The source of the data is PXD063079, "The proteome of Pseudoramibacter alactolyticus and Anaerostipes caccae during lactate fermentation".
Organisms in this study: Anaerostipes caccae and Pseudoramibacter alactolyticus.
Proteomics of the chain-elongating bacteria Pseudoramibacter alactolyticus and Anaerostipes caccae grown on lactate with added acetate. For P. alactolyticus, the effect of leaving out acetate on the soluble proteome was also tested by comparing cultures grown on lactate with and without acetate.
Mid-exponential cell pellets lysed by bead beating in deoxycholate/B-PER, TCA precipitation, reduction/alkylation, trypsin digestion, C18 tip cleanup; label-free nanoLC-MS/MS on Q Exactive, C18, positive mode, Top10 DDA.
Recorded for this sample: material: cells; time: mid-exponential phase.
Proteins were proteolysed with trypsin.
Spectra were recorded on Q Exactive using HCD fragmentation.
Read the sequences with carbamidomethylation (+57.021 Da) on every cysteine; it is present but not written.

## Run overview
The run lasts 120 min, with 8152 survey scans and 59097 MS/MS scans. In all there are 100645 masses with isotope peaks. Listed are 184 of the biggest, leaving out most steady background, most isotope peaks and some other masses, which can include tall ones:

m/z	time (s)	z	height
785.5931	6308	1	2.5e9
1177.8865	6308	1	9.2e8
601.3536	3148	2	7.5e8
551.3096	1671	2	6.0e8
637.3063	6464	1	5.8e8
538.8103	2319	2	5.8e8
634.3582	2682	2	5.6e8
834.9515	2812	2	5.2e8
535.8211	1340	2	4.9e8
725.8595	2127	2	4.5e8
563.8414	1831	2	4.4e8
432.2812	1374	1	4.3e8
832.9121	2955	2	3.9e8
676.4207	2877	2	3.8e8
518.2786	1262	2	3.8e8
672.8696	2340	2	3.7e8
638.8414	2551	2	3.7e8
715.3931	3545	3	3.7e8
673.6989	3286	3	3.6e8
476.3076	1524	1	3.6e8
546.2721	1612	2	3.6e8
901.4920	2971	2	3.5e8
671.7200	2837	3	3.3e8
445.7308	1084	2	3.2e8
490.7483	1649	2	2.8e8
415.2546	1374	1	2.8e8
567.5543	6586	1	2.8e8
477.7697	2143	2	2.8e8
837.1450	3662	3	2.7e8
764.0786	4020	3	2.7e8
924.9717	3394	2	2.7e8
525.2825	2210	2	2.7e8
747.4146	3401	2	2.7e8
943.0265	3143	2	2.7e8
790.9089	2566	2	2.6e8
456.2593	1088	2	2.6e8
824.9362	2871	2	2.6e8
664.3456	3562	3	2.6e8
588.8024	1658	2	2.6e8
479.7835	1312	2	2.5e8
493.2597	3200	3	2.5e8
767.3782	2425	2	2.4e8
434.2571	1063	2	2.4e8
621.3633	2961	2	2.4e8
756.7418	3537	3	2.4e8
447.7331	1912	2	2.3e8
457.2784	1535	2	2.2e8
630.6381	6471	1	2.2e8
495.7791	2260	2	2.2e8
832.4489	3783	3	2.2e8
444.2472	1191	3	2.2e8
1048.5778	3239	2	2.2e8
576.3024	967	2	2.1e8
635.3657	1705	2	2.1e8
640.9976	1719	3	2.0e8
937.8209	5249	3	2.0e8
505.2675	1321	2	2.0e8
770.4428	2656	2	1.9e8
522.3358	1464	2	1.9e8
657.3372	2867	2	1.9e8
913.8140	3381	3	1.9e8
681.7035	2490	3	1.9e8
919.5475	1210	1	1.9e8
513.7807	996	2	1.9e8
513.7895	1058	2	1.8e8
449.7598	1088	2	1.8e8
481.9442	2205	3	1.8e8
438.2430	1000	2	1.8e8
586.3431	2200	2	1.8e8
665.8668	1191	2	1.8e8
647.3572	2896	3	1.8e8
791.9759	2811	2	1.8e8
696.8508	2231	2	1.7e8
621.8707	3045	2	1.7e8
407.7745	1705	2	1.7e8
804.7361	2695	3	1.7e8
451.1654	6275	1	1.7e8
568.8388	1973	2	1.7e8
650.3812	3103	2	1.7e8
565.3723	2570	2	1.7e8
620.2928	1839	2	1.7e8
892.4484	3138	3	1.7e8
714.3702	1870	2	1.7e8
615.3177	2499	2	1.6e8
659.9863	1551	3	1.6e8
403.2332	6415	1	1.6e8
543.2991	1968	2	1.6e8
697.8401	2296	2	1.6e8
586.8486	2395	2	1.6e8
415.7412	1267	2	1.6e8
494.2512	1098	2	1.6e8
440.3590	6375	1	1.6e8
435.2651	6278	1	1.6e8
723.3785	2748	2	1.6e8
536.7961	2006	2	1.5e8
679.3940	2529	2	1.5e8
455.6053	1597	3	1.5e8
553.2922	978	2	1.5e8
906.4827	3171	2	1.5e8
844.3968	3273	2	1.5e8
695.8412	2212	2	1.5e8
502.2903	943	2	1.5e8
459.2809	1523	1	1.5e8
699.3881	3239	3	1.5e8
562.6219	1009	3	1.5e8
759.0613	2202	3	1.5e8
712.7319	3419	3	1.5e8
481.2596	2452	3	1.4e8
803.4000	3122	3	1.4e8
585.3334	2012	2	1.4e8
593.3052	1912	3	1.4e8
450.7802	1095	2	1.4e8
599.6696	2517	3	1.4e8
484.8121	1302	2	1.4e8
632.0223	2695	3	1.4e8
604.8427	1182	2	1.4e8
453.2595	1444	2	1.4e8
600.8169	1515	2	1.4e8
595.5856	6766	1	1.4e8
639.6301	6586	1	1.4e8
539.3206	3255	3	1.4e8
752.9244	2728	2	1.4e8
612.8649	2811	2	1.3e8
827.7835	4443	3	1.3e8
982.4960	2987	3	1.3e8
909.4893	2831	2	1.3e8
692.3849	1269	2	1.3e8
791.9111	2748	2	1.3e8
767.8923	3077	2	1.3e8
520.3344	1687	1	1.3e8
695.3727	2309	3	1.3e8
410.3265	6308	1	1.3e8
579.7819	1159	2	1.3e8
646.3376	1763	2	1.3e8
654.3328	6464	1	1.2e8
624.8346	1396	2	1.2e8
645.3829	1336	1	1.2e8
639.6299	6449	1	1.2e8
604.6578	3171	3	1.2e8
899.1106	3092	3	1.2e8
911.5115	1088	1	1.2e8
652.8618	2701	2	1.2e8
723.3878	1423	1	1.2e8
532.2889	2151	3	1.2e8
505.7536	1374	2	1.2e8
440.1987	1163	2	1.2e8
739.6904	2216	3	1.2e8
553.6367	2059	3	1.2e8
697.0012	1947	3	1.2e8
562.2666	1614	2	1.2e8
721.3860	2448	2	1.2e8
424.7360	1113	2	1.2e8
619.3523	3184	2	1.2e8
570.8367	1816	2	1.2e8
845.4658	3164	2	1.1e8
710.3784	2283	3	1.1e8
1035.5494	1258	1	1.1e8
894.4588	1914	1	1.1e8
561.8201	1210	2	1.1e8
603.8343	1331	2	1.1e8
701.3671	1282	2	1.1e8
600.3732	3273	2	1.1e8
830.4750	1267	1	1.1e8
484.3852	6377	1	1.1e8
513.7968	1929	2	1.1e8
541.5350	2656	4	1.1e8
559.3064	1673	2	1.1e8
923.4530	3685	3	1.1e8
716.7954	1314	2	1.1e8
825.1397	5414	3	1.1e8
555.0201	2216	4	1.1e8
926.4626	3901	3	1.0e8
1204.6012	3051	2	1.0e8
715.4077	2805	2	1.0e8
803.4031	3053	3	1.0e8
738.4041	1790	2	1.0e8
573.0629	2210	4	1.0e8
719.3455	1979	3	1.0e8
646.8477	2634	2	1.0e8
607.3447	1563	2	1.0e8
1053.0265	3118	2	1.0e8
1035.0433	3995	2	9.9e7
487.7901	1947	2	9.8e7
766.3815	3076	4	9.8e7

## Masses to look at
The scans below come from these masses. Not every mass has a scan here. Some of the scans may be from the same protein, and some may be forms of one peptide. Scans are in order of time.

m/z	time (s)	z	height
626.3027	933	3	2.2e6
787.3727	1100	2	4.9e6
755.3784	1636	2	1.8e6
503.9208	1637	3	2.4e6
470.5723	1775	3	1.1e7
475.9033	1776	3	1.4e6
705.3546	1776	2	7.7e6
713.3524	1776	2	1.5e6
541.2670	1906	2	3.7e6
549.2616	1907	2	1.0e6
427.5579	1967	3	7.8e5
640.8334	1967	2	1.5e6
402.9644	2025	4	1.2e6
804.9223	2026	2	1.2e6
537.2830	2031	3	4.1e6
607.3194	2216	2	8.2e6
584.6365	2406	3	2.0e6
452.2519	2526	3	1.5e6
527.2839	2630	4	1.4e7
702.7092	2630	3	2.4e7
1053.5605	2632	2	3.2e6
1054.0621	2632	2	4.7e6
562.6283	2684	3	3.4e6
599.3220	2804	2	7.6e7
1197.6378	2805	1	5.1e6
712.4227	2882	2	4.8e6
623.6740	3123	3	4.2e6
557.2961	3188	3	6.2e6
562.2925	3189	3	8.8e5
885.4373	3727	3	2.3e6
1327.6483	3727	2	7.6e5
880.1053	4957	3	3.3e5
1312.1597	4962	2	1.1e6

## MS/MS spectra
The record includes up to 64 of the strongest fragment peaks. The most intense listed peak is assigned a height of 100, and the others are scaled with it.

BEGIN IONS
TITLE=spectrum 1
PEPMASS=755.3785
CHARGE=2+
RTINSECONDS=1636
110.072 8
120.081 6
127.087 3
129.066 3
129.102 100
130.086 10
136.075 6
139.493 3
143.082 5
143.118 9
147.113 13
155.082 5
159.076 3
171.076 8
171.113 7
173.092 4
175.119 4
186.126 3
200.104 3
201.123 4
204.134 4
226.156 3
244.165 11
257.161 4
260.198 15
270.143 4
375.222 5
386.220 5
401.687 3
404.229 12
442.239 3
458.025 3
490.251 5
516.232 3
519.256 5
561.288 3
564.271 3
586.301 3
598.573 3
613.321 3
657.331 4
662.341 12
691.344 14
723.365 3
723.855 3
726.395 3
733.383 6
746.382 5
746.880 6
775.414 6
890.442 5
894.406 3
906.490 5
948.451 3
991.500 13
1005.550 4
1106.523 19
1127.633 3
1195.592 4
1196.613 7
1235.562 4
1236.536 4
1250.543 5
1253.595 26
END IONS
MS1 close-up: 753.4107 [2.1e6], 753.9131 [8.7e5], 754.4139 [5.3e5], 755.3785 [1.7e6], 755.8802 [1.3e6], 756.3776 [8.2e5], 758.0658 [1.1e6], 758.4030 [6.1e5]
Explained peaks: 129.102 = y1-H2O, 1253.595 = y11, 1106.523 = y10, 260.198 = y2, 691.344 = y12^2+, 147.113 = y1, 991.500 = y9, 404.229 = b4, 662.341 = y6, 130.086 = y1-NH3, 120.081 = F immonium, 775.414 = y7, 746.880 = precursor-H2O^2+ 13C, 746.382 = precursor-H2O^2+, 490.251 = y4, 890.442 = y8, 386.220 = b4-H2O, 375.222 = y3, 519.256 = b5, 155.082 = internal-TA-H2O, 1250.543 = b12, 257.161 = b3, 1235.562 = y11-H2O, 173.092 = internal-TA, 561.288 = y5, 129.066 = b2
Sequence: GAKFDTDLTADDLK, confident
Source protein: Pyruvate, phosphate dikinase (ppdK, B0MAG9, Anaerostipes caccae)

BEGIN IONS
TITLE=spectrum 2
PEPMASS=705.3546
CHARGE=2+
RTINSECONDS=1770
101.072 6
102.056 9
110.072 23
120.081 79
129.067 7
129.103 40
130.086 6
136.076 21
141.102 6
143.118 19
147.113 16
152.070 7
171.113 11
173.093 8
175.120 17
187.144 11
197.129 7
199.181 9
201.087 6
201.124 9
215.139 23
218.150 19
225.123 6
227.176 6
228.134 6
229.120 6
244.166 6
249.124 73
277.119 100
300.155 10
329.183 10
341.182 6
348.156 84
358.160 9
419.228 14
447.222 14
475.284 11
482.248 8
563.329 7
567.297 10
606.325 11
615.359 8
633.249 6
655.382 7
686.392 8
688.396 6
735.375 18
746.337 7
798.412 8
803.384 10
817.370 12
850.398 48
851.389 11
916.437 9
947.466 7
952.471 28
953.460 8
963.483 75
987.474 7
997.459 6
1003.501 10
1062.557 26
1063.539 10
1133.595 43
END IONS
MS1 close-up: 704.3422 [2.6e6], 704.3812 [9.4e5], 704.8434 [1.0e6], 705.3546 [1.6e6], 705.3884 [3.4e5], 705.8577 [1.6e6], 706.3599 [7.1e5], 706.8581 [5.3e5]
Explained peaks: 277.119 = b2, 348.156 = b3, 120.081 = F immonium, 963.483 = y8, 249.124 = a2, 850.398 = y7, 1133.595 = y10, 129.103 = y1-H2O, 1062.557 = y9, 218.150 = y2, 143.118 = internal-AV-CO, 735.375 = y6, 147.113 = y1, 447.222 = b4, 419.228 = a4, 606.325 = y5, 475.284 = y4, 171.113 = internal-AV, 329.183 = y3-H2O, 567.297 = y10^2+, 300.155 = internal-EAV, 102.056 = E immonium, 201.124 = y2-NH3, 358.160 = internal-LDE, 482.248 = y8^2+, 173.093 = internal-EA-CO, 229.120 = internal-LD, 201.087 = internal-EA, 130.086 = y1-NH3
Sequence: FEAVLDEMKEAK, confident
Source protein: Pyruvate, phosphate dikinase (ppdK, B0MAG9, Anaerostipes caccae)

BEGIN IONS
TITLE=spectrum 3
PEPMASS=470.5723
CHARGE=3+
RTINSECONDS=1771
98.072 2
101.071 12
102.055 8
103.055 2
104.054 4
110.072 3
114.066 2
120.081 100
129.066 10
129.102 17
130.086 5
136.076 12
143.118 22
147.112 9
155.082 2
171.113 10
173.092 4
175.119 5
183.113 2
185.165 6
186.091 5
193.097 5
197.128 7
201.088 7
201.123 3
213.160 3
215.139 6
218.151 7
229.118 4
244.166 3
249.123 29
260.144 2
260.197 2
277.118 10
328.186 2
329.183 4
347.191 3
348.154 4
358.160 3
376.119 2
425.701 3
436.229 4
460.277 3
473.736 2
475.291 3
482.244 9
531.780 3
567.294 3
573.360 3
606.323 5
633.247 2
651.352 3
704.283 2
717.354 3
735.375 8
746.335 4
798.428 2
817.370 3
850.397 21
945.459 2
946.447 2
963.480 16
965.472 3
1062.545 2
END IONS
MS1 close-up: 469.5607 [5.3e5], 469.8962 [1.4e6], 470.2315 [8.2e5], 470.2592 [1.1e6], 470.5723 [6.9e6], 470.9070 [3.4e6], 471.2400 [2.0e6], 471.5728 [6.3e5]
Same neutral mass as scan 2, at another charge and at about the same time. Recurring here: that scan's y4, y5, y6, y7, y8, y8^2+, y9 and y10^2+.
Explained peaks: 120.081 = F immonium, 249.123 = a2, 143.118 = internal-AV-CO, 850.397 = y7, 129.102 = y1-H2O, 963.480 = y8, 171.113 = internal-AV, 277.118 = b2, 147.112 = y1, 482.244 = y8^2+, 102.055 = E immonium, 735.375 = y6, 201.088 = internal-EA, 218.151 = y2, 185.165 = internal-VL-CO, 606.323 = y5, 130.086 = y1-NH3, 104.054 = M immonium, 329.183 = y3-H2O, 229.118 = internal-LD, 173.092 = internal-EA-CO, 348.154 = b3, 425.701 = y7^2+, 475.291 = y4, 358.160 = internal-LDE, 567.294 = y10^2+, 531.780 = y9^2+, 717.354 = y6-H2O, 347.191 = y3, 201.123 = y2-NH3, 213.160 = internal-VL, 376.119 = internal-DEM, 260.144 = internal-MK, 1062.545 = y9, 328.186 = internal-VLD, 945.459 = y8-H2O, 946.447 = y8-NH3, 473.736 = y8-NH3^2+
Sequence: FEAVLDEMKEAK, confident
Source protein: Pyruvate, phosphate dikinase (ppdK, B0MAG9, Anaerostipes caccae)

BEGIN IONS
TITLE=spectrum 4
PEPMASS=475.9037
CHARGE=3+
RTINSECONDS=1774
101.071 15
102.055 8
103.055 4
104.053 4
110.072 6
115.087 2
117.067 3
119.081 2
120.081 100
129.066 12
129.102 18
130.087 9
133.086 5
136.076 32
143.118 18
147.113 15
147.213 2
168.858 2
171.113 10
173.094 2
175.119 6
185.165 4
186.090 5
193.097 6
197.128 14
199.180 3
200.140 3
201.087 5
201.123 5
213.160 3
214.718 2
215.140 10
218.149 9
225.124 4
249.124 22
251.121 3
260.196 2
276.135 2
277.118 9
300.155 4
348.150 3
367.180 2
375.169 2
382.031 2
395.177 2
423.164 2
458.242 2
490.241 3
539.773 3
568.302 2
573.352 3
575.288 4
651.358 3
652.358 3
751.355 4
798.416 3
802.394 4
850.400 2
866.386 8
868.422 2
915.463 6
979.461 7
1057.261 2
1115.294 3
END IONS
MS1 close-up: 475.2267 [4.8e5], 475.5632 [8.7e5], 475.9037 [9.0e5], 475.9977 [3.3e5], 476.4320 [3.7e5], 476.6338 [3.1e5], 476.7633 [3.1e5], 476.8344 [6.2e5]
Relative to scan 3, the neutral mass is about 15.99 Da heavier. Shared peaks include scan 3's b2, b3, y1 and y2. Moved by the same mass, divided by the ion's charge: that scan's y6 to 751.355, y7 to 866.386, y8 to 979.461, y8^2+ to 490.241, y9^2+ to 539.773.
Explained peaks: 120.081 = F immonium, 249.124 = a2, 143.118 = internal-AV-CO, 129.102 = y1-H2O, 147.113 = y1, 171.113 = internal-AV, 277.118 = b2, 218.149 = y2, 130.087 = y1-NH3, 866.386 = y7, 102.055 = E immonium, 979.461 = y8, 201.087 = internal-EA, 201.123 = y2-NH3, 300.155 = internal-EAV, 751.355 = y6, 575.288 = y10^2+, 185.165 = internal-VL-CO, 104.053 = M immonium, 802.394 = y7-CH4SO, 490.241 = y8^2+, 539.773 = y9^2+, 213.160 = internal-VL, 348.150 = b3, 458.242 = y8-CH4SO^2+, 367.180 = y6-H2O^2+, 276.135 = internal-M[Oxidation]K
Sequence: FEAVLDEM[Oxidation]KEAK, confident
Source protein: Pyruvate, phosphate dikinase (ppdK, B0MAG9, Anaerostipes caccae)

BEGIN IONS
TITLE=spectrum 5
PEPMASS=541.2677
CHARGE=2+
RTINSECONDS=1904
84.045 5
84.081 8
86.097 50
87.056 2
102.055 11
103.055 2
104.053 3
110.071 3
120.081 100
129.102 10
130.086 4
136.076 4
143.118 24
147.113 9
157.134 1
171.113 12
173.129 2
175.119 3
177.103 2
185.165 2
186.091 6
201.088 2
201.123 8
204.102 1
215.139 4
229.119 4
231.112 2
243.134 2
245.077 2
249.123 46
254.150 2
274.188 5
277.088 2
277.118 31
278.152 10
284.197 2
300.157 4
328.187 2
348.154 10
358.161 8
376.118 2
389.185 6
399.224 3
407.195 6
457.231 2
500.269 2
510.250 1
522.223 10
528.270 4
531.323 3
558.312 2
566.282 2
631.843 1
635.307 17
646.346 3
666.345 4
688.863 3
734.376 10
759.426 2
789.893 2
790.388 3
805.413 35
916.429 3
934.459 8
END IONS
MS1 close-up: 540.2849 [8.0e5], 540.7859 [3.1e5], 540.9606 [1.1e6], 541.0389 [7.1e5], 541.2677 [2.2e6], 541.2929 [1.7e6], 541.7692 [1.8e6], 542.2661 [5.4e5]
Against scan 2, this peptide measures about 328.17 Da lighter. Shared peaks include scan 2's b2, b3 and y1. Shifted by that mass: scan 2's y5 to 278.152 (y2 here), y6 to 407.195 (y3 here), y7 to 522.223 (y4 here), y8 to 635.307 (y5 here), y9 to 734.376 (y6 here).
Explained peaks: 120.081 = F immonium, 86.097 = L/I immonium, 249.123 = a2, 805.413 = y7, 277.118 = b2, 143.118 = internal-AV-CO, 635.307 = y5, 171.113 = internal-AV, 102.055 = E immonium, 129.102 = y1-H2O, 278.152 = y2, 522.223 = y4, 734.376 = y6, 348.154 = b3, 147.113 = y1, 201.123 = internal-LD-CO, 934.459 = y8, 358.161 = internal-LDE, 84.081 = K-NH3 immonium, 407.195 = y3, 389.185 = y3-H2O, 84.045 = E-H2O immonium, 229.119 = internal-LD, 300.157 = internal-EAV, 130.086 = y1-NH3, 399.224 = internal-AVLD, 104.053 = M immonium, 328.187 = internal-VLD, 245.077 = internal-DE, 284.197 = internal-AVL, 201.088 = internal-EA, 376.118 = internal-DEM, 457.231 = internal-VLDE
Sequence: FEAVLDEMK, confident
Source protein: Pyruvate, phosphate dikinase (ppdK, B0MAG9, Anaerostipes caccae)

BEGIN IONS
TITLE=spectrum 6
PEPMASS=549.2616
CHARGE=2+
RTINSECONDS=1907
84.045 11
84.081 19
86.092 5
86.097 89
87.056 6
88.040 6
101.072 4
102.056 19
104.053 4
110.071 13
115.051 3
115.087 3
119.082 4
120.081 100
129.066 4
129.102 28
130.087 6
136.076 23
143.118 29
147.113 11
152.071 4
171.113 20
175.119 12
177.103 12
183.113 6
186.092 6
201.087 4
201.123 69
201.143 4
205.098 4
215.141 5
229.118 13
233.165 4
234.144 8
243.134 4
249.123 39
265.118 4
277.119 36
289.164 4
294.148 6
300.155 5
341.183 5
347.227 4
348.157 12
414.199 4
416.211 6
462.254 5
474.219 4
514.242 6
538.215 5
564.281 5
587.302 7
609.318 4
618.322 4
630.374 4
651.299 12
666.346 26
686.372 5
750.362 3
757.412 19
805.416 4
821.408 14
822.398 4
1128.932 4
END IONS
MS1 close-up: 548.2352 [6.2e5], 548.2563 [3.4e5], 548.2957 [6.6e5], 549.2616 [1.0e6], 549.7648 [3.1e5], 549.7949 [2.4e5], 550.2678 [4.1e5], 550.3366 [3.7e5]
Relative to scan 5, this peptide measures about 15.99 Da heavier. Shared peaks include that scan's b2, b3 and y1. Moved by the same mass: that scan's y2 to 294.148, y4 to 538.215, y5 to 651.299, y6 to 750.362, y7 to 821.408.
Explained peaks: 120.081 = F immonium, 86.097 = L/I immonium, 201.123 = internal-LD-CO, 249.123 = a2, 277.119 = b2, 143.118 = internal-AV-CO, 129.102 = y1-H2O, 171.113 = internal-AV, 84.081 = K-NH3 immonium, 102.056 = E immonium, 757.412 = y7-CH4SO, 821.408 = y7, 229.118 = internal-LD, 348.157 = b3, 651.299 = y5, 84.045 = E-H2O immonium, 147.113 = y1, 587.302 = y5-CH4SO, 130.087 = y1-NH3, 294.148 = y2, 88.040 = D immonium, 538.215 = y4, 686.372 = y6-CH4SO, 300.155 = internal-EAV, 474.219 = y4-CH4SO, 201.087 = internal-EA, 104.053 = M immonium, 750.362 = y6
Sequence: FEAVLDEM[Oxidation]K, probable
Source protein: Pyruvate, phosphate dikinase (ppdK, B0MAG9, Anaerostipes caccae)

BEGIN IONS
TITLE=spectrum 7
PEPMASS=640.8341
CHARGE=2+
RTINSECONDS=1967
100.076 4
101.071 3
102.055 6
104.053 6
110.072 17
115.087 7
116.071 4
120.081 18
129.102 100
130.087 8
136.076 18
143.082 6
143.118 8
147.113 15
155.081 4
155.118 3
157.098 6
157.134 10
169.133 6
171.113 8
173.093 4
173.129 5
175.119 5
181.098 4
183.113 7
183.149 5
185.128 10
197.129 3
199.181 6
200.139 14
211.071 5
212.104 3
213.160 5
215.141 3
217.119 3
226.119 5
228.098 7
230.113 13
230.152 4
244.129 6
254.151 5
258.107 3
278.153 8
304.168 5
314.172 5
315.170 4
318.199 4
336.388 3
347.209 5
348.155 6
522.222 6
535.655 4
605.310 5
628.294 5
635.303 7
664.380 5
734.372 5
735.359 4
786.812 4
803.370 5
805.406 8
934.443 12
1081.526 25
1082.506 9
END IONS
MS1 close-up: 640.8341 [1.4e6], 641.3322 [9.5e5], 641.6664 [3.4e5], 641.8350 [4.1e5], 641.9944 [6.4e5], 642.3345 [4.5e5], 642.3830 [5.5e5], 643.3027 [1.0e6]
Compared with scan 5, the neutral mass is about 199.13 Da heavier. Recurring here: scan 5's y1, y2, y4, y5, y6, y7 and y8.
Explained peaks: 129.102 = y1-H2O, 1081.526 = y9, 120.081 = F immonium, 147.113 = y1, 200.139 = b2, 934.443 = y8, 805.406 = y7, 130.087 = y1-NH3, 278.153 = y2, 183.113 = b2-NH3, 635.303 = y5, 348.155 = internal-FEA, 102.055 = E immonium, 104.053 = M immonium, 522.222 = y4, 605.310 = y10^2+, 347.209 = b3, 734.372 = y6, 315.170 = b6-NH3^2+
Sequence: AKFEAVLDEMK, confident
Source protein: Pyruvate, phosphate dikinase (ppdK, B0MAG9, Anaerostipes caccae)

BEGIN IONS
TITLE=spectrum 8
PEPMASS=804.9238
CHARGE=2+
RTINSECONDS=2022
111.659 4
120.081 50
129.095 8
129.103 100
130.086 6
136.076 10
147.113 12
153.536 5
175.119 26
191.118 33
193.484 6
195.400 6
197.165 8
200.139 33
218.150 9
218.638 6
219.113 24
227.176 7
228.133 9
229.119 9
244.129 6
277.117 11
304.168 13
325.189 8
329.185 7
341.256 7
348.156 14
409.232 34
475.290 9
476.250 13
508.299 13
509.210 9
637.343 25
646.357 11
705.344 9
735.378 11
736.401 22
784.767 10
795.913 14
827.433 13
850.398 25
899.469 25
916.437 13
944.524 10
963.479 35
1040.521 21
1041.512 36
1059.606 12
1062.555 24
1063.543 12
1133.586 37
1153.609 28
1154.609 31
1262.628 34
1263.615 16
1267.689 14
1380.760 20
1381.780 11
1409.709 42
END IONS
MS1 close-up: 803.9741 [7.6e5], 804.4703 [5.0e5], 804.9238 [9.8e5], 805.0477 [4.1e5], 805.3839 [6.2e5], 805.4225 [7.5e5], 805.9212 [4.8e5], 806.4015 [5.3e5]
Relative to scan 3, the neutral mass is about 199.14 Da heavier. Recurring here: that scan's y1, y2, y4, y6, y7, y8 and y9. Shifted by that mass: scan 3's b2 to 476.250 (b4 here).
Explained peaks: 129.103 = y1-H2O, 120.081 = F immonium, 1409.709 = y12, 1133.586 = y10, 963.479 = y8, 1262.628 = b11, 200.139 = b2, 850.398 = y7, 1062.555 = y9, 795.913 = precursor-H2O^2+, 348.156 = internal-FEA, 476.250 = b4, 147.113 = y1, 735.378 = y6, 646.357 = b6, 705.344 = y12^2+, 218.150 = y2, 475.290 = y4, 329.185 = y3-H2O, 130.086 = y1-NH3
Sequence: AKFEAVLDEMKEAK, confident
Source protein: Pyruvate, phosphate dikinase (ppdK, B0MAG9, Anaerostipes caccae)

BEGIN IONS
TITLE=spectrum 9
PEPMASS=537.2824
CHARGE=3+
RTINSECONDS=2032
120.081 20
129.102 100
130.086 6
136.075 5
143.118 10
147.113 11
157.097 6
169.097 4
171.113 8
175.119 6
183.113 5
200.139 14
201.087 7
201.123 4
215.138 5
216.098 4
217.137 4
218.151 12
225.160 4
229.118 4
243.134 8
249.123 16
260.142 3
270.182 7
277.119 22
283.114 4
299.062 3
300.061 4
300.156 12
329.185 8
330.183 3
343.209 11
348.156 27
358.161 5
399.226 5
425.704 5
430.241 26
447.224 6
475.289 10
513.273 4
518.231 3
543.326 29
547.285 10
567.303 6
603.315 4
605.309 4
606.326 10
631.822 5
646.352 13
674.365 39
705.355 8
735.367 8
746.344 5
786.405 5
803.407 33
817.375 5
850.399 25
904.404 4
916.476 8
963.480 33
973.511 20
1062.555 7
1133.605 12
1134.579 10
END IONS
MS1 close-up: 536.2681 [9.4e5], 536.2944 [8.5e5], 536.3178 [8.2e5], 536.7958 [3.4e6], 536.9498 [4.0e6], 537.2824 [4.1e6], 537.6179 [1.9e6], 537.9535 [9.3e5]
Explained peaks: 129.102 = y1-H2O, 963.480 = y8, 348.156 = internal-FEA, 850.399 = y7, 120.081 = F immonium, 200.139 = b2, 646.352 = b6, 1133.605 = y10, 300.156 = internal-EAV, 218.151 = y2, 147.113 = y1, 547.285 = b5, 475.289 = y4, 606.326 = y5, 735.367 = y6, 705.355 = y12^2+, 329.185 = y3-H2O, 1062.555 = y9, 567.303 = y10^2+, 130.086 = y1-NH3, 447.224 = internal-FEAV, 631.822 = b11^2+, 358.161 = internal-LDE, 425.704 = y7^2+, 399.226 = internal-AVLD, 183.113 = b2-NH3, 201.123 = y2-NH3, 513.273 = y13^3+, 518.231 = internal-EMKE, 330.183 = b3-NH3
Sequence: AKFEAVLDEMKEAK at M+1, confident
Source protein: Pyruvate, phosphate dikinase (ppdK, B0MAG9, Anaerostipes caccae)

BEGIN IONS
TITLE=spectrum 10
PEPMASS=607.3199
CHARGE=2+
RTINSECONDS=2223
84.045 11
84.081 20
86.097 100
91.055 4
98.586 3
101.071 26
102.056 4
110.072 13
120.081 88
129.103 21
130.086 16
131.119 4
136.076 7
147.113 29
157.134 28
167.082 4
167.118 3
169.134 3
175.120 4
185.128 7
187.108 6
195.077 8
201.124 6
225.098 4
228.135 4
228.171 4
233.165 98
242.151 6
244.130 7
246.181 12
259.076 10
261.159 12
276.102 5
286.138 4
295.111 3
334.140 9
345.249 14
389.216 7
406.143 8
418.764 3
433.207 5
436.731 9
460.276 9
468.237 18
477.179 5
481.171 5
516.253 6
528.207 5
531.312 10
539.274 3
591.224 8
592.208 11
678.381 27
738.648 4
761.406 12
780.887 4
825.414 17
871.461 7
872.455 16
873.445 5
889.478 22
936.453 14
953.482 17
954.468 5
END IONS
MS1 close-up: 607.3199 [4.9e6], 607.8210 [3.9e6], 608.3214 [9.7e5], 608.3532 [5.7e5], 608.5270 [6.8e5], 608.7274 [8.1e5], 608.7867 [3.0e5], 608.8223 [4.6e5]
Explained peaks: 86.097 = L/I immonium, 233.165 = a2, 120.081 = F immonium, 147.113 = y1, 678.381 = y6, 101.071 = Q immonium, 889.478 = y8-CH4SO, 129.103 = y1-H2O, 84.081 = K-NH3 immonium, 468.237 = y8-H2O^2+, 825.414 = y7, 953.482 = y8, 130.086 = y1-NH3, 936.453 = y8-NH3, 345.249 = y3, 246.181 = y2, 261.159 = b2, 84.045 = Q-NH3 immonium, 531.312 = y5, 334.140 = internal-FAD, 460.276 = y4, 389.216 = b3, 242.151 = internal-IQ, 276.102 = internal-QM[Oxidation], 481.171 = internal-M[Oxidation]FAD, 433.207 = internal-FADV, 286.138 = internal-ADV, 228.171 = y2-H2O, 295.111 = internal-M[Oxidation]F
Sequence: FIQM[Oxidation]FADVVK, confident
Source protein: Pyruvate, phosphate dikinase (ppdK, B0MAG9, Anaerostipes caccae)

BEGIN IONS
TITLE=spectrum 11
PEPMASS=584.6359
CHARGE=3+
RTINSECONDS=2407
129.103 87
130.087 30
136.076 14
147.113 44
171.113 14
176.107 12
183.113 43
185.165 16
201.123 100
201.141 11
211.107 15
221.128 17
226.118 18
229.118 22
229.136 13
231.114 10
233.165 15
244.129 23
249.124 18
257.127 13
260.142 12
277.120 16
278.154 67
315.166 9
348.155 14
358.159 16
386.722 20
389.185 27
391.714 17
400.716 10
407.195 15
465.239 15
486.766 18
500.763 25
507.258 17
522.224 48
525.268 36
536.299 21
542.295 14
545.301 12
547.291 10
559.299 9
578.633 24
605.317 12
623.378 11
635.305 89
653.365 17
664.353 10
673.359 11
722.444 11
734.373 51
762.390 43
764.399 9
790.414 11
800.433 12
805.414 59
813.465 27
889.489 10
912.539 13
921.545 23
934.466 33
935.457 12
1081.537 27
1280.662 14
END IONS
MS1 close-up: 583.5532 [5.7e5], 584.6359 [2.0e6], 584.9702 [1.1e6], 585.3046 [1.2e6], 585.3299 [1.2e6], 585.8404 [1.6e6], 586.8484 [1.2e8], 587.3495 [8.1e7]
Relative to scan 7, this peptide measures about 471.23 Da heavier. The peaks in common include that scan's y1, y2, y4, y5, y6, y7, y9 and y10^2+.
Explained peaks: 201.123 = a2, 635.305 = y5, 129.103 = y1-H2O, 278.154 = y2, 805.414 = y7, 734.373 = y6, 522.224 = y4, 147.113 = y1, 762.390 = y13^2+, 525.268 = b5-H2O, 934.466 = y8, 130.087 = y1-NH3, 389.185 = y3-H2O, 1081.537 = y9, 500.763 = b9-H2O^2+, 578.633 = precursor-H2O^3+, 244.129 = internal-DK, 229.118 = b2, 653.365 = b6-H2O, 358.159 = internal-LDE, 277.120 = internal-FE, 465.239 = b8-H2O^2+, 211.107 = b2-H2O, 407.195 = y3, 348.155 = internal-FEA, 1280.662 = y11, 171.113 = internal-AV, 260.142 = y2-H2O, 605.317 = y10^2+, 800.433 = b7-H2O, 673.359 = b12^2+, 664.353 = b12-H2O^2+, 400.716 = b7-H2O^2+, 559.299 = b10^2+, 315.166 = internal-DKA
Sequence: EVDKAKFEAVLDEMK, confident
Source protein: Pyruvate, phosphate dikinase (ppdK, B0MAG9, Anaerostipes caccae)
Further peaks fit a co-eluting peptide: FTAQVYVLTK, charge 2, m/z 585.33; its peaks: 249.124 = b2, 547.291 = b5, 623.378 = y5, 722.444 = y6, 921.545 = y8

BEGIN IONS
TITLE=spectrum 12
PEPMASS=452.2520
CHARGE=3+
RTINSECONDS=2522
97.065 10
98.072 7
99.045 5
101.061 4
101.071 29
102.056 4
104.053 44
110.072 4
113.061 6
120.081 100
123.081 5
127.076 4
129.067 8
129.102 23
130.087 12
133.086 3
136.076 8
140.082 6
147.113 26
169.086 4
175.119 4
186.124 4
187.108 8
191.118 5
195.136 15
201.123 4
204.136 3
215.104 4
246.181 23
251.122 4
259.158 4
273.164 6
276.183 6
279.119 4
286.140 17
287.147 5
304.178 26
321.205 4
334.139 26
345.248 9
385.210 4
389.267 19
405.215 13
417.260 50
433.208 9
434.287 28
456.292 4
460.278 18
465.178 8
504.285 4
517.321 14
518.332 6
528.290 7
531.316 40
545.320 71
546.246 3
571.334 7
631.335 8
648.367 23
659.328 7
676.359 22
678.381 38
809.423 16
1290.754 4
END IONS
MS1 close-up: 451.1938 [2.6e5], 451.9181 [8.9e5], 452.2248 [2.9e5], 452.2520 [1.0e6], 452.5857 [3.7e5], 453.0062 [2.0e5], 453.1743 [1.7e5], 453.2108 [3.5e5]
Explained peaks: 120.081 = F immonium, 545.320 = b4, 417.260 = b3, 104.053 = M immonium, 531.316 = y5, 678.381 = y6, 101.071 = Q immonium, 304.178 = b2, 334.139 = internal-FAD, 147.113 = y1, 129.102 = y1-H2O, 648.367 = a5, 246.181 = y2, 676.359 = b5, 389.267 = a3, 460.278 = y4, 286.140 = internal-ADV, 809.423 = y7, 517.321 = a4, 405.215 = y7^2+, 130.087 = y1-NH3, 433.208 = internal-FADV, 345.248 = y3, 465.178 = internal-MFAD, 187.108 = internal-DV-CO, 659.328 = b5-NH3, 528.290 = b4-NH3, 276.183 = a2, 273.164 = b4^2+, 287.147 = b2-NH3, 215.104 = internal-DV, 385.210 = internal-ADVV
Sequence: RFIQMFADVVK at M+1, confident
Source protein: Pyruvate, phosphate dikinase (ppdK, B0MAG9, Anaerostipes caccae)

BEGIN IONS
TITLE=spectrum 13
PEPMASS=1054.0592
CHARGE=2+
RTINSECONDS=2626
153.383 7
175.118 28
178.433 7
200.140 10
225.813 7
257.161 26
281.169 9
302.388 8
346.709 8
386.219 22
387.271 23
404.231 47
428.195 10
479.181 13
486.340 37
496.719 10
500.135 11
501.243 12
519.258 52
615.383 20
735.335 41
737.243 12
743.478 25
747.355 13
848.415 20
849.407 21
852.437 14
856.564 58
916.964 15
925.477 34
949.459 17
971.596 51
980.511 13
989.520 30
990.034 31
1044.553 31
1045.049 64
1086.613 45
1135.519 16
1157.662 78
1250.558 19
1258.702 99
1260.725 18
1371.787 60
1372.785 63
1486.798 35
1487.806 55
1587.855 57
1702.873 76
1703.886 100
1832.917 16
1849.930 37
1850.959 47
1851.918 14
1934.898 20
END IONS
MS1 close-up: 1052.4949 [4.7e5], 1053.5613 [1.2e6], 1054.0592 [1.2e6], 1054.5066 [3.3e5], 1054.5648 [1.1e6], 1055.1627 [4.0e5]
Explained peaks: 1703.886 = y15 13C, 1258.702 = y11, 1157.662 = y10, 1702.873 = y15, 1045.049 = precursor-NH3^2+, 1372.785 = y12 13C, 1371.787 = y12, 856.564 = y7, 1587.855 = y14, 1487.806 = y13 13C, 519.258 = b5, 971.596 = y8, 404.231 = b4, 1086.613 = y9, 735.335 = b7, 486.340 = y4, 1849.930 = y16, 1486.798 = y13, 925.477 = y16^2+, 1044.553 = precursor-H2O^2+, 989.520 = y17^2+, 175.118 = y1, 257.161 = b3, 743.478 = y6, 387.271 = y3, 386.219 = b4-H2O, 615.383 = y5, 848.415 = b8, 1250.558 = b12, 949.459 = b9, 1832.917 = b17, 1135.519 = b11, 916.964 = b17^2+, 980.511 = y17-H2O^2+, 501.243 = b5-H2O, 200.140 = internal-AK
Sequence: GAKFDTDLTADDLKEVIVR at M+1, confident
Source protein: Pyruvate, phosphate dikinase (ppdK, B0MAG9, Anaerostipes caccae)

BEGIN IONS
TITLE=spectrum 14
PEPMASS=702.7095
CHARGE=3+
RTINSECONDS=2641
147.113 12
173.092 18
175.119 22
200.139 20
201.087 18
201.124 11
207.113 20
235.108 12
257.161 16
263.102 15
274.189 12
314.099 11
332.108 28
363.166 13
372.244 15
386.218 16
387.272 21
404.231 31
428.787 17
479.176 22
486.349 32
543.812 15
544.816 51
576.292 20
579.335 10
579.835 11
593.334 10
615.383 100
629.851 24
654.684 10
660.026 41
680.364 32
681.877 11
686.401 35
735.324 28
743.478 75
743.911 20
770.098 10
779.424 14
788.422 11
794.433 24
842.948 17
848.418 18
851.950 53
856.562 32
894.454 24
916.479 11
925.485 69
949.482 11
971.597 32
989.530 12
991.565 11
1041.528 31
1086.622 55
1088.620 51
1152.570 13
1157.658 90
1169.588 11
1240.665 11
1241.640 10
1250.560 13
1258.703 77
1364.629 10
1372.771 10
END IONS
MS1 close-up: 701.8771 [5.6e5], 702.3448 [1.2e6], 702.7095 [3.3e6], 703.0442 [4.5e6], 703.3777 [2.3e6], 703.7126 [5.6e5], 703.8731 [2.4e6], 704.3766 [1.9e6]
Compared with scan 1, the neutral mass is about 596.36 Da heavier. The peaks in common include scan 1's b3, b4 and b12. Shifted by that mass: that scan's y1 to 743.478 (y6 here), y2 to 856.562 (y7 here), y3 to 971.597 (y8 here), y4 to 1086.622 (y9 here), y5 to 1157.658 (y10 here).
Explained peaks: 615.383 = y5, 1157.658 = y10, 1258.703 = y11, 743.478 = y6, 925.485 = y16^2+, 1086.622 = y9, 851.950 = y15^2+, 660.026 = y17^3+, 686.401 = y12^2+, 971.597 = y8, 856.562 = y7, 486.349 = y4, 404.231 = b4, 332.108 = internal-DTD, 735.324 = b7, 629.851 = y11^2+, 794.433 = y14^2+, 175.119 = y1, 479.176 = internal-FDTD, 387.272 = y3, 200.139 = internal-AK, 743.911 = y13^2+, 848.418 = b8, 173.092 = internal-TA, 842.948 = y15-H2O^2+, 428.787 = y7^2+, 386.218 = b4-H2O, 257.161 = b3, 263.102 = internal-FD, 372.244 = y6^2+, 543.812 = y9^2+, 1250.560 = b12, 989.530 = y17^2+, 235.108 = internal-FD-CO, 274.189 = y2, 579.835 = y10^2+ 13C, 916.479 = y16-H2O^2+, 314.099 = internal-DTD-H2O, 579.335 = y10^2+
Sequence: GAKFDTDLTADDLKEVIVR, confident
Source protein: Pyruvate, phosphate dikinase (ppdK, B0MAG9, Anaerostipes caccae)

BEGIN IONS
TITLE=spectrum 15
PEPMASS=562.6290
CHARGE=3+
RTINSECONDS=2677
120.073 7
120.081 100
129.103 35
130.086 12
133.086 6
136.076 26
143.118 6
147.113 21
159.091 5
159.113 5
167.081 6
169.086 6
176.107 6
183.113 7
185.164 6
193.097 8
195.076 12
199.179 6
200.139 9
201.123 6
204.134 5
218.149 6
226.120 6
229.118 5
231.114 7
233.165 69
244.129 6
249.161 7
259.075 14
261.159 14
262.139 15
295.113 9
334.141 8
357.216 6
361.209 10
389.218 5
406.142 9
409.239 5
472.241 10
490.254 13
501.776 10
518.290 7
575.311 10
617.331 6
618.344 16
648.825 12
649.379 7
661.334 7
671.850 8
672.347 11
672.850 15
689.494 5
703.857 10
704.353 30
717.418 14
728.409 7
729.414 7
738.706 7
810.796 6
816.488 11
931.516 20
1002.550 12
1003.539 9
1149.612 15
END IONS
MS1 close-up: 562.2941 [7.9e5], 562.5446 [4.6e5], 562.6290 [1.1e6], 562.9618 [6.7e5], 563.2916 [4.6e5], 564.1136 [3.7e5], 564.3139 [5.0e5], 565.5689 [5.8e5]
Explained peaks: 120.081 = F immonium, 233.165 = a2, 129.103 = y1-H2O, 704.353 = y12-NH3^2+, 147.113 = y1, 931.516 = y8, 618.344 = y5, 1149.612 = y10, 262.139 = y2, 261.159 = b2, 717.418 = y6, 490.254 = y4, 130.086 = y1-NH3, 1002.550 = y9, 648.825 = y11^2+, 816.488 = y7, 575.311 = y10^2+, 501.776 = y9^2+, 361.209 = y3, 472.241 = y4-H2O, 703.857 = b12-NH3^2+, 295.113 = internal-M[Oxidation]F, 334.141 = internal-FAD, 201.123 = internal-EV-CO, 244.129 = y2-H2O, 357.216 = internal-VKE, 229.118 = internal-EV, 389.218 = b3
Sequence: FIQM[Oxidation]FADVVKEVDK at M+1, confident
Source protein: Pyruvate, phosphate dikinase (ppdK, B0MAG9, Anaerostipes caccae)

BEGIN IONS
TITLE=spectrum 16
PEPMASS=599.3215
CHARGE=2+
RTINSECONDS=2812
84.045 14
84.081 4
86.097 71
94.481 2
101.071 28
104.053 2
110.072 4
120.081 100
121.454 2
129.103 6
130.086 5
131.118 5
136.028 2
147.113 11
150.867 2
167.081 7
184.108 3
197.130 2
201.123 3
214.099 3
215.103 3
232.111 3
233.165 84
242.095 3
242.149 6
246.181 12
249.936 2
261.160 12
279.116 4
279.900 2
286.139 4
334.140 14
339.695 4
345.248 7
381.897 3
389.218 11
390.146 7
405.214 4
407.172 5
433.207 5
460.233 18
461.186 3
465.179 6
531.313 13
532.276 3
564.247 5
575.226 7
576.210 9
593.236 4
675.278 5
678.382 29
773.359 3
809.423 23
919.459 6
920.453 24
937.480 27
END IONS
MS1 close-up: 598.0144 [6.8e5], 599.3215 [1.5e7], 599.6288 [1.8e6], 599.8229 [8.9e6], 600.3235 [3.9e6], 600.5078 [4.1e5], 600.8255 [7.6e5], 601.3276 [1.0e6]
Against scan 10, the neutral mass is about 16.00 Da lighter. The peaks in common include that scan's b2, b3, y1, y2, y3, y5 and y6. Shifted by that mass: scan 10's y7 to 809.423, y8 to 937.480.
Explained peaks: 120.081 = F immonium, 233.165 = a2, 86.097 = L/I immonium, 678.382 = y6, 101.071 = Q immonium, 937.480 = y8, 920.453 = y8-NH3, 809.423 = y7, 334.140 = internal-FAD, 84.045 = Q-NH3 immonium, 531.313 = y5, 261.160 = b2, 246.181 = y2, 147.113 = y1, 389.218 = b3, 345.248 = y3, 465.179 = internal-MFAD, 129.103 = y1-H2O, 242.149 = internal-IQ, 433.207 = internal-FADV, 130.086 = y1-NH3, 407.172 = internal-QMF, 405.214 = y7^2+, 279.116 = internal-MF, 339.695 = y6^2+, 286.139 = internal-ADV, 84.081 = K-NH3 immonium, 215.103 = internal-DV, 104.053 = M immonium
Sequence: FIQMFADVVK, confident
Source protein: Pyruvate, phosphate dikinase (ppdK, B0MAG9, Anaerostipes caccae)

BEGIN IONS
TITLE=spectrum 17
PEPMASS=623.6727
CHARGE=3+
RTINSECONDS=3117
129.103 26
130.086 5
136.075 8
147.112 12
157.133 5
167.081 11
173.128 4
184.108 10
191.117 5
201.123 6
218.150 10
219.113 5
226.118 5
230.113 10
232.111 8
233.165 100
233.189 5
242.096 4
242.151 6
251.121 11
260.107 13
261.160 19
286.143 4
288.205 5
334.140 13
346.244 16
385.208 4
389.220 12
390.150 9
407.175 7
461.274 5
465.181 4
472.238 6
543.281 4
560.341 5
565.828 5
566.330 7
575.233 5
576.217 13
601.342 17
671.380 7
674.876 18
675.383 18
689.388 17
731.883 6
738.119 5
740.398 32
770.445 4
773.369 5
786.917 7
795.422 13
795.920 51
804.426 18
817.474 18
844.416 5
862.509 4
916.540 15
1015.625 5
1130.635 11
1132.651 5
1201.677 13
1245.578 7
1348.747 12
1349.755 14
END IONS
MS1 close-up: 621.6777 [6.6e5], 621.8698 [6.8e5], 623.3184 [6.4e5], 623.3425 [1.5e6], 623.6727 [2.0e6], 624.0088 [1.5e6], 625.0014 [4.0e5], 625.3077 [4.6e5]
Explained peaks: 233.165 = a2, 795.920 = y14-NH3^2+, 740.398 = y13^2+, 129.103 = y1-H2O, 261.160 = b2, 675.383 = y12^2+ 13C, 804.426 = y14^2+, 817.474 = y7, 674.876 = y12^2+, 689.388 = y6, 601.342 = y11^2+, 346.244 = y3, 916.540 = y8, 1349.755 = y12 13C, 1201.677 = y11, 795.422 = y14-H2O^2+, 260.107 = internal-QM, 334.140 = internal-FAD, 1348.747 = y12, 147.112 = y1, 389.220 = b3, 1130.635 = y10, 218.150 = y2, 232.111 = internal-QM-CO, 407.175 = internal-QMF, 671.380 = y6-H2O, 566.330 = y10^2+ 13C, 242.151 = internal-IQ, 472.238 = internal-KEVD, 731.883 = y13-NH3^2+, 201.123 = y2-NH3, 191.117 = internal-FA-CO, 565.828 = y10^2+, 560.341 = y5, 1015.625 = y9, 219.113 = internal-FA, 130.086 = y1-NH3, 461.274 = y4, 465.181 = internal-MFAD, 385.208 = internal-ADVV
Sequence: FIQMFADVVKEVDKAK at M+1, confident
Source protein: Pyruvate, phosphate dikinase (ppdK, B0MAG9, Anaerostipes caccae)

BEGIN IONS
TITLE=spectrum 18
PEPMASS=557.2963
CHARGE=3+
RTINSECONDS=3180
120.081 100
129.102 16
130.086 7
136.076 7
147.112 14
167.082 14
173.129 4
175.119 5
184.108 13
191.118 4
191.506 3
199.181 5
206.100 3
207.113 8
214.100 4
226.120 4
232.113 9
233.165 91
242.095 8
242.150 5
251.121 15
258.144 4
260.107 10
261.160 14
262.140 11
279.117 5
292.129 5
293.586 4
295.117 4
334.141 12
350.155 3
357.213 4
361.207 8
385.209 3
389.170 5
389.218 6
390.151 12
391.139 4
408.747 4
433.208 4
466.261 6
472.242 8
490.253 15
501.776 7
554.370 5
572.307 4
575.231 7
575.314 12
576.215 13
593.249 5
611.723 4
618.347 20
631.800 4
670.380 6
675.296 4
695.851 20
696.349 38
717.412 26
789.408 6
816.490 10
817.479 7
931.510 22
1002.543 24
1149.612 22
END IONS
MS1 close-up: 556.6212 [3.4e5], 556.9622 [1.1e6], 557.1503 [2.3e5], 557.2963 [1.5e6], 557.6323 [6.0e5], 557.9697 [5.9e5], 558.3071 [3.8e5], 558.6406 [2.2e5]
Explained peaks: 120.081 = F immonium, 233.165 = a2, 696.349 = y12-NH3^2+, 717.412 = y6, 1002.543 = y9, 1149.612 = y10, 931.510 = y8, 618.347 = y5, 695.851 = b12-NH3^2+, 129.102 = y1-H2O, 251.121 = internal-MF-CO, 490.253 = y4, 147.112 = y1, 261.160 = b2, 575.314 = y10^2+, 334.141 = internal-FAD, 262.140 = y2, 260.107 = internal-QM, 816.490 = y7, 232.113 = internal-QM-CO, 361.207 = y3, 472.242 = y4-H2O, 130.086 = y1-NH3, 501.776 = y9^2+, 389.218 = b3, 466.261 = y8^2+, 279.117 = internal-MF, 242.150 = internal-IQ, 258.144 = internal-KE, 433.208 = internal-FADV, 357.213 = internal-VKE, 408.747 = y7^2+, 350.155 = internal-MFA, 385.209 = internal-ADVV
Sequence: FIQMFADVVKEVDK at M+1, confident
Source protein: Pyruvate, phosphate dikinase (ppdK, B0MAG9, Anaerostipes caccae)

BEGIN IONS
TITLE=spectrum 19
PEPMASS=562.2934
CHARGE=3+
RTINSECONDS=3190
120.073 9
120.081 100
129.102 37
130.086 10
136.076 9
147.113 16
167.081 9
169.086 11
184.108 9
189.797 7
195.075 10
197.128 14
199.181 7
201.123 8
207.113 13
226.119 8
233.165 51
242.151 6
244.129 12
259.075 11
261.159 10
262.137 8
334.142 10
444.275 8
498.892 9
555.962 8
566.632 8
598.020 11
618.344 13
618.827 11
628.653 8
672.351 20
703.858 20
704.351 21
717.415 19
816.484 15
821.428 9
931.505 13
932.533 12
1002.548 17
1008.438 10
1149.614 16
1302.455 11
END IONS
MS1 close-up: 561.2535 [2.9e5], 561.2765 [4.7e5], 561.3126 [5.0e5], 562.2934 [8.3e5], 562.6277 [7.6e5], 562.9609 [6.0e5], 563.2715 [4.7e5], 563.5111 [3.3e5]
Compared with scan 10, this peptide measures about 471.23 Da heavier. The peaks in common include scan 10's b2 and y1. Moved by the same mass: that scan's y2 to 717.415 (y6 here), y3 to 816.484 (y7 here), y4 to 931.505 (y8 here), y5 to 1002.548 (y9 here), y6 to 1149.614 (y10 here).
Explained peaks: 120.081 = F immonium, 233.165 = a2, 129.102 = y1-H2O, 704.351 = y12-NH3^2+, 703.858 = b12-NH3^2+, 717.415 = y6, 1002.548 = y9, 147.113 = y1, 1149.614 = y10, 816.484 = y7, 931.505 = y8, 618.344 = y5, 244.129 = y2-H2O, 130.086 = y1-NH3, 334.142 = internal-FAD, 261.159 = b2, 262.137 = y2, 242.151 = internal-IQ
Sequence: FIQM[Oxidation]FADVVKEVDK, confident
Source protein: Pyruvate, phosphate dikinase (ppdK, B0MAG9, Anaerostipes caccae)

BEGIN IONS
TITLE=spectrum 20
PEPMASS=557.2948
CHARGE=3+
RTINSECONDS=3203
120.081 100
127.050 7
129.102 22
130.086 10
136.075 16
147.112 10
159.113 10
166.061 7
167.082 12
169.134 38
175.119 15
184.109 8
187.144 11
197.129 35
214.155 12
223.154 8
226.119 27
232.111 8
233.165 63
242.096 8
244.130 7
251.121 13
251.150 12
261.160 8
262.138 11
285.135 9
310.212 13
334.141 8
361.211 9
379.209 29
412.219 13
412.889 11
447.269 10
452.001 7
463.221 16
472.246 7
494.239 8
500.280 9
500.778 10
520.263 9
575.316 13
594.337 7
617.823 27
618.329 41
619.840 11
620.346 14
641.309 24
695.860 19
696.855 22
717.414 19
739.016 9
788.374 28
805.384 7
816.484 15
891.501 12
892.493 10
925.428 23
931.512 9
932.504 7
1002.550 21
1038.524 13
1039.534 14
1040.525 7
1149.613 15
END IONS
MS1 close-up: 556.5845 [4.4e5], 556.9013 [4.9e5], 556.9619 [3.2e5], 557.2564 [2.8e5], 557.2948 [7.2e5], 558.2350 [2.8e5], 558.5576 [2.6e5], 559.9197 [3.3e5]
Explained peaks: 120.081 = F immonium, 233.165 = a2, 129.102 = y1-H2O, 1002.550 = y9, 717.414 = y6, 695.860 = b12-NH3^2+, 1149.613 = y10, 816.484 = y7, 575.316 = y10^2+, 262.138 = y2, 147.112 = y1, 130.086 = y1-NH3, 361.211 = y3, 520.263 = b4, 931.512 = y8, 261.160 = b2, 334.141 = internal-FAD, 472.246 = y4-H2O, 244.130 = y2-H2O
Sequence: FIQMFADVVKEVDK at M+1, confident
Source protein: Pyruvate, phosphate dikinase (ppdK, B0MAG9, Anaerostipes caccae)

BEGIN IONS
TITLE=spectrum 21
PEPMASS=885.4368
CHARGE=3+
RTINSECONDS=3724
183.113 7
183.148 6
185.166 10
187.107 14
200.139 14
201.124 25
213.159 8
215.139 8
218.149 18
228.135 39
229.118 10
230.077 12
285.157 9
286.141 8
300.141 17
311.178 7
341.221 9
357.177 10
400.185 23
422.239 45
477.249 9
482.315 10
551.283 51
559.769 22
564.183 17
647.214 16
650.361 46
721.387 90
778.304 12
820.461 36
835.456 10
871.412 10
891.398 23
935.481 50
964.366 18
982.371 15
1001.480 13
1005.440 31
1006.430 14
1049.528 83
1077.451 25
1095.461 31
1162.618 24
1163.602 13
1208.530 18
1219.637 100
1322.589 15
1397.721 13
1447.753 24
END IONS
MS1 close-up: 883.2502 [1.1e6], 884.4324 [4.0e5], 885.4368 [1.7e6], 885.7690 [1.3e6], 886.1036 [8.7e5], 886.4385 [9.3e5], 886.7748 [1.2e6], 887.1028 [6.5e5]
Explained peaks: 1219.637 = y12, 721.387 = y7, 1049.528 = y10, 551.283 = y5, 935.481 = y9, 650.361 = y6, 422.239 = y4, 228.135 = internal-LN, 820.461 = y8, 1095.461 = b10, 201.124 = y2-NH3, 1077.451 = b10-H2O, 1162.618 = y11, 400.185 = internal-GLND, 218.149 = y2, 964.366 = b9-H2O, 1208.530 = b11, 300.141 = b3-H2O, 564.183 = internal-PGM[Oxidation]M[Oxidation]D, 1322.589 = b12, 982.371 = b9, 200.139 = y2-H2O, 187.107 = b2, 230.077 = internal-ND, 229.118 = internal-VE, 357.177 = internal-AVEG, 285.157 = internal-NLG, 341.221 = internal-ILN, 286.141 = internal-DVA, 215.139 = internal-TI, 183.113 = y3^2+
Sequence: VSMPGM[Oxidation]M[Oxidation]DTILNLGLNDVAVEGFAK, probable
Source protein: Pyruvate, phosphate dikinase (ppdK, B0MAG9, Anaerostipes caccae)

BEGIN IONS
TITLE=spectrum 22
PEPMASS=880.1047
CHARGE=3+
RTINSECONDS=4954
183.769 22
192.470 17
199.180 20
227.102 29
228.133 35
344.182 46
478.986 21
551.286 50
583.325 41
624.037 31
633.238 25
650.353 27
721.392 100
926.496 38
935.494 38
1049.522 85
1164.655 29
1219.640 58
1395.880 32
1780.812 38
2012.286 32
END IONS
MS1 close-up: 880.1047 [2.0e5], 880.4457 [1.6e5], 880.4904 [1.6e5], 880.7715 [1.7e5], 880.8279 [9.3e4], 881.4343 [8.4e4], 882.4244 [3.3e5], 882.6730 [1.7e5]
Explained peaks: 721.392 = y7, 1049.522 = y10, 1219.640 = y12, 551.286 = y5, 935.494 = y9, 228.133 = internal-LN, 650.353 = y6
Sequence: VSMPGMM[Oxidation]DTILNLGLNDVAVEGFAK, unlikely / VSMPGM[Oxidation]MDTILNLGLNDVAVEGFAK, unlikely / VSM[Oxidation]PGMMDTILNLGLNDVAVEGFAK, unlikely
Source protein: Pyruvate, phosphate dikinase (ppdK, B0MAG9, Anaerostipes caccae)

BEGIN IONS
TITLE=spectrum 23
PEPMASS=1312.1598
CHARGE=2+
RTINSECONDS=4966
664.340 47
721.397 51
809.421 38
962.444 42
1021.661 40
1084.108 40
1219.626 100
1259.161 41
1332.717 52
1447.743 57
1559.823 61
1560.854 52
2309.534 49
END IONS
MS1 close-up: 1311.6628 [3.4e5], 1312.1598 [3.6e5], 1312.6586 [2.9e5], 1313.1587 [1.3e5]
Explained peaks: 1219.626 = y12, 1559.823 = y15, 1332.717 = y13, 721.397 = y7
Sequence: VSMPGMMDTILNLGLNDVAVEGFAK at M+1, possible
Source protein: Pyruvate, phosphate dikinase (ppdK, B0MAG9, Anaerostipes caccae), if the peptide is right

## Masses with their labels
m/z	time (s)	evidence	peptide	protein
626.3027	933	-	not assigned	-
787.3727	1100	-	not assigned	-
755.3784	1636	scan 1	GAKFDTDLTADDLK	ppdK
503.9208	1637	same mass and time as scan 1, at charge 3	GAKFDTDLTADDLK	ppdK
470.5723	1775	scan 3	FEAVLDEMKEAK	ppdK
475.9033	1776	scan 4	FEAVLDEM[Oxidation]KEAK	ppdK
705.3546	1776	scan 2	FEAVLDEMKEAK	ppdK
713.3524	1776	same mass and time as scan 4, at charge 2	FEAVLDEM[Oxidation]KEAK	ppdK
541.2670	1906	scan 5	FEAVLDEMK	ppdK
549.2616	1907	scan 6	FEAVLDEM[Oxidation]K	ppdK
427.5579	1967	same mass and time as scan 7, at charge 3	AKFEAVLDEMK	ppdK
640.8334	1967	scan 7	AKFEAVLDEMK	ppdK
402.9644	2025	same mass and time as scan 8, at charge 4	AKFEAVLDEMKEAK	ppdK
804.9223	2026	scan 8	AKFEAVLDEMKEAK	ppdK
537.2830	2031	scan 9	AKFEAVLDEMKEAK at M+1	ppdK
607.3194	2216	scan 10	FIQM[Oxidation]FADVVK	ppdK
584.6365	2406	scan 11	EVDKAKFEAVLDEMK	ppdK
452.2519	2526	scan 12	RFIQMFADVVK at M+1	ppdK
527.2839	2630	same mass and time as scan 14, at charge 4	GAKFDTDLTADDLKEVIVR	ppdK
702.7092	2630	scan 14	GAKFDTDLTADDLKEVIVR	ppdK
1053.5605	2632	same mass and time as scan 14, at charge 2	GAKFDTDLTADDLKEVIVR	ppdK
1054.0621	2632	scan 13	GAKFDTDLTADDLKEVIVR at M+1	ppdK
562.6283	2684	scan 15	FIQM[Oxidation]FADVVKEVDK at M+1	ppdK
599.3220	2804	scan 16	FIQMFADVVK	ppdK
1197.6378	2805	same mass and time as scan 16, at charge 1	FIQMFADVVK	ppdK
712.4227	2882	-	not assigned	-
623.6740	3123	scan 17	FIQMFADVVKEVDKAK at M+1	ppdK
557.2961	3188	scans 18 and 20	FIQMFADVVKEVDK at M+1	ppdK
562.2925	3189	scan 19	FIQM[Oxidation]FADVVKEVDK	ppdK
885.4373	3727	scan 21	VSMPGM[Oxidation]M[Oxidation]DTILNLGLNDVAVEGFAK	ppdK
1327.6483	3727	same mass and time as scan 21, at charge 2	VSMPGM[Oxidation]M[Oxidation]DTILNLGLNDVAVEGFAK	ppdK
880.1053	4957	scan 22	VSMPGMM[Oxidation]DTILNLGLNDVAVEGFAK (site uncertain)	ppdK
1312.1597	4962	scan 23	VSMPGMMDTILNLGLNDVAVEGFAK at M+1 (uncertain)	ppdK, if the peptide is right

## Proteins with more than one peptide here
- Scans 1, 2, 3, 4, 5, 6, 7, 8, 9, 10, 11, 12, 13, 14, 15, 16, 17, 18, 19, 20, 21 and 22: 12 peptides of Pyruvate, phosphate dikinase (ppdK, B0MAG9, Anaerostipes caccae). These scans cover residues 98-122 and 136-183 of its 874 residues. Scan 23 may belong here too.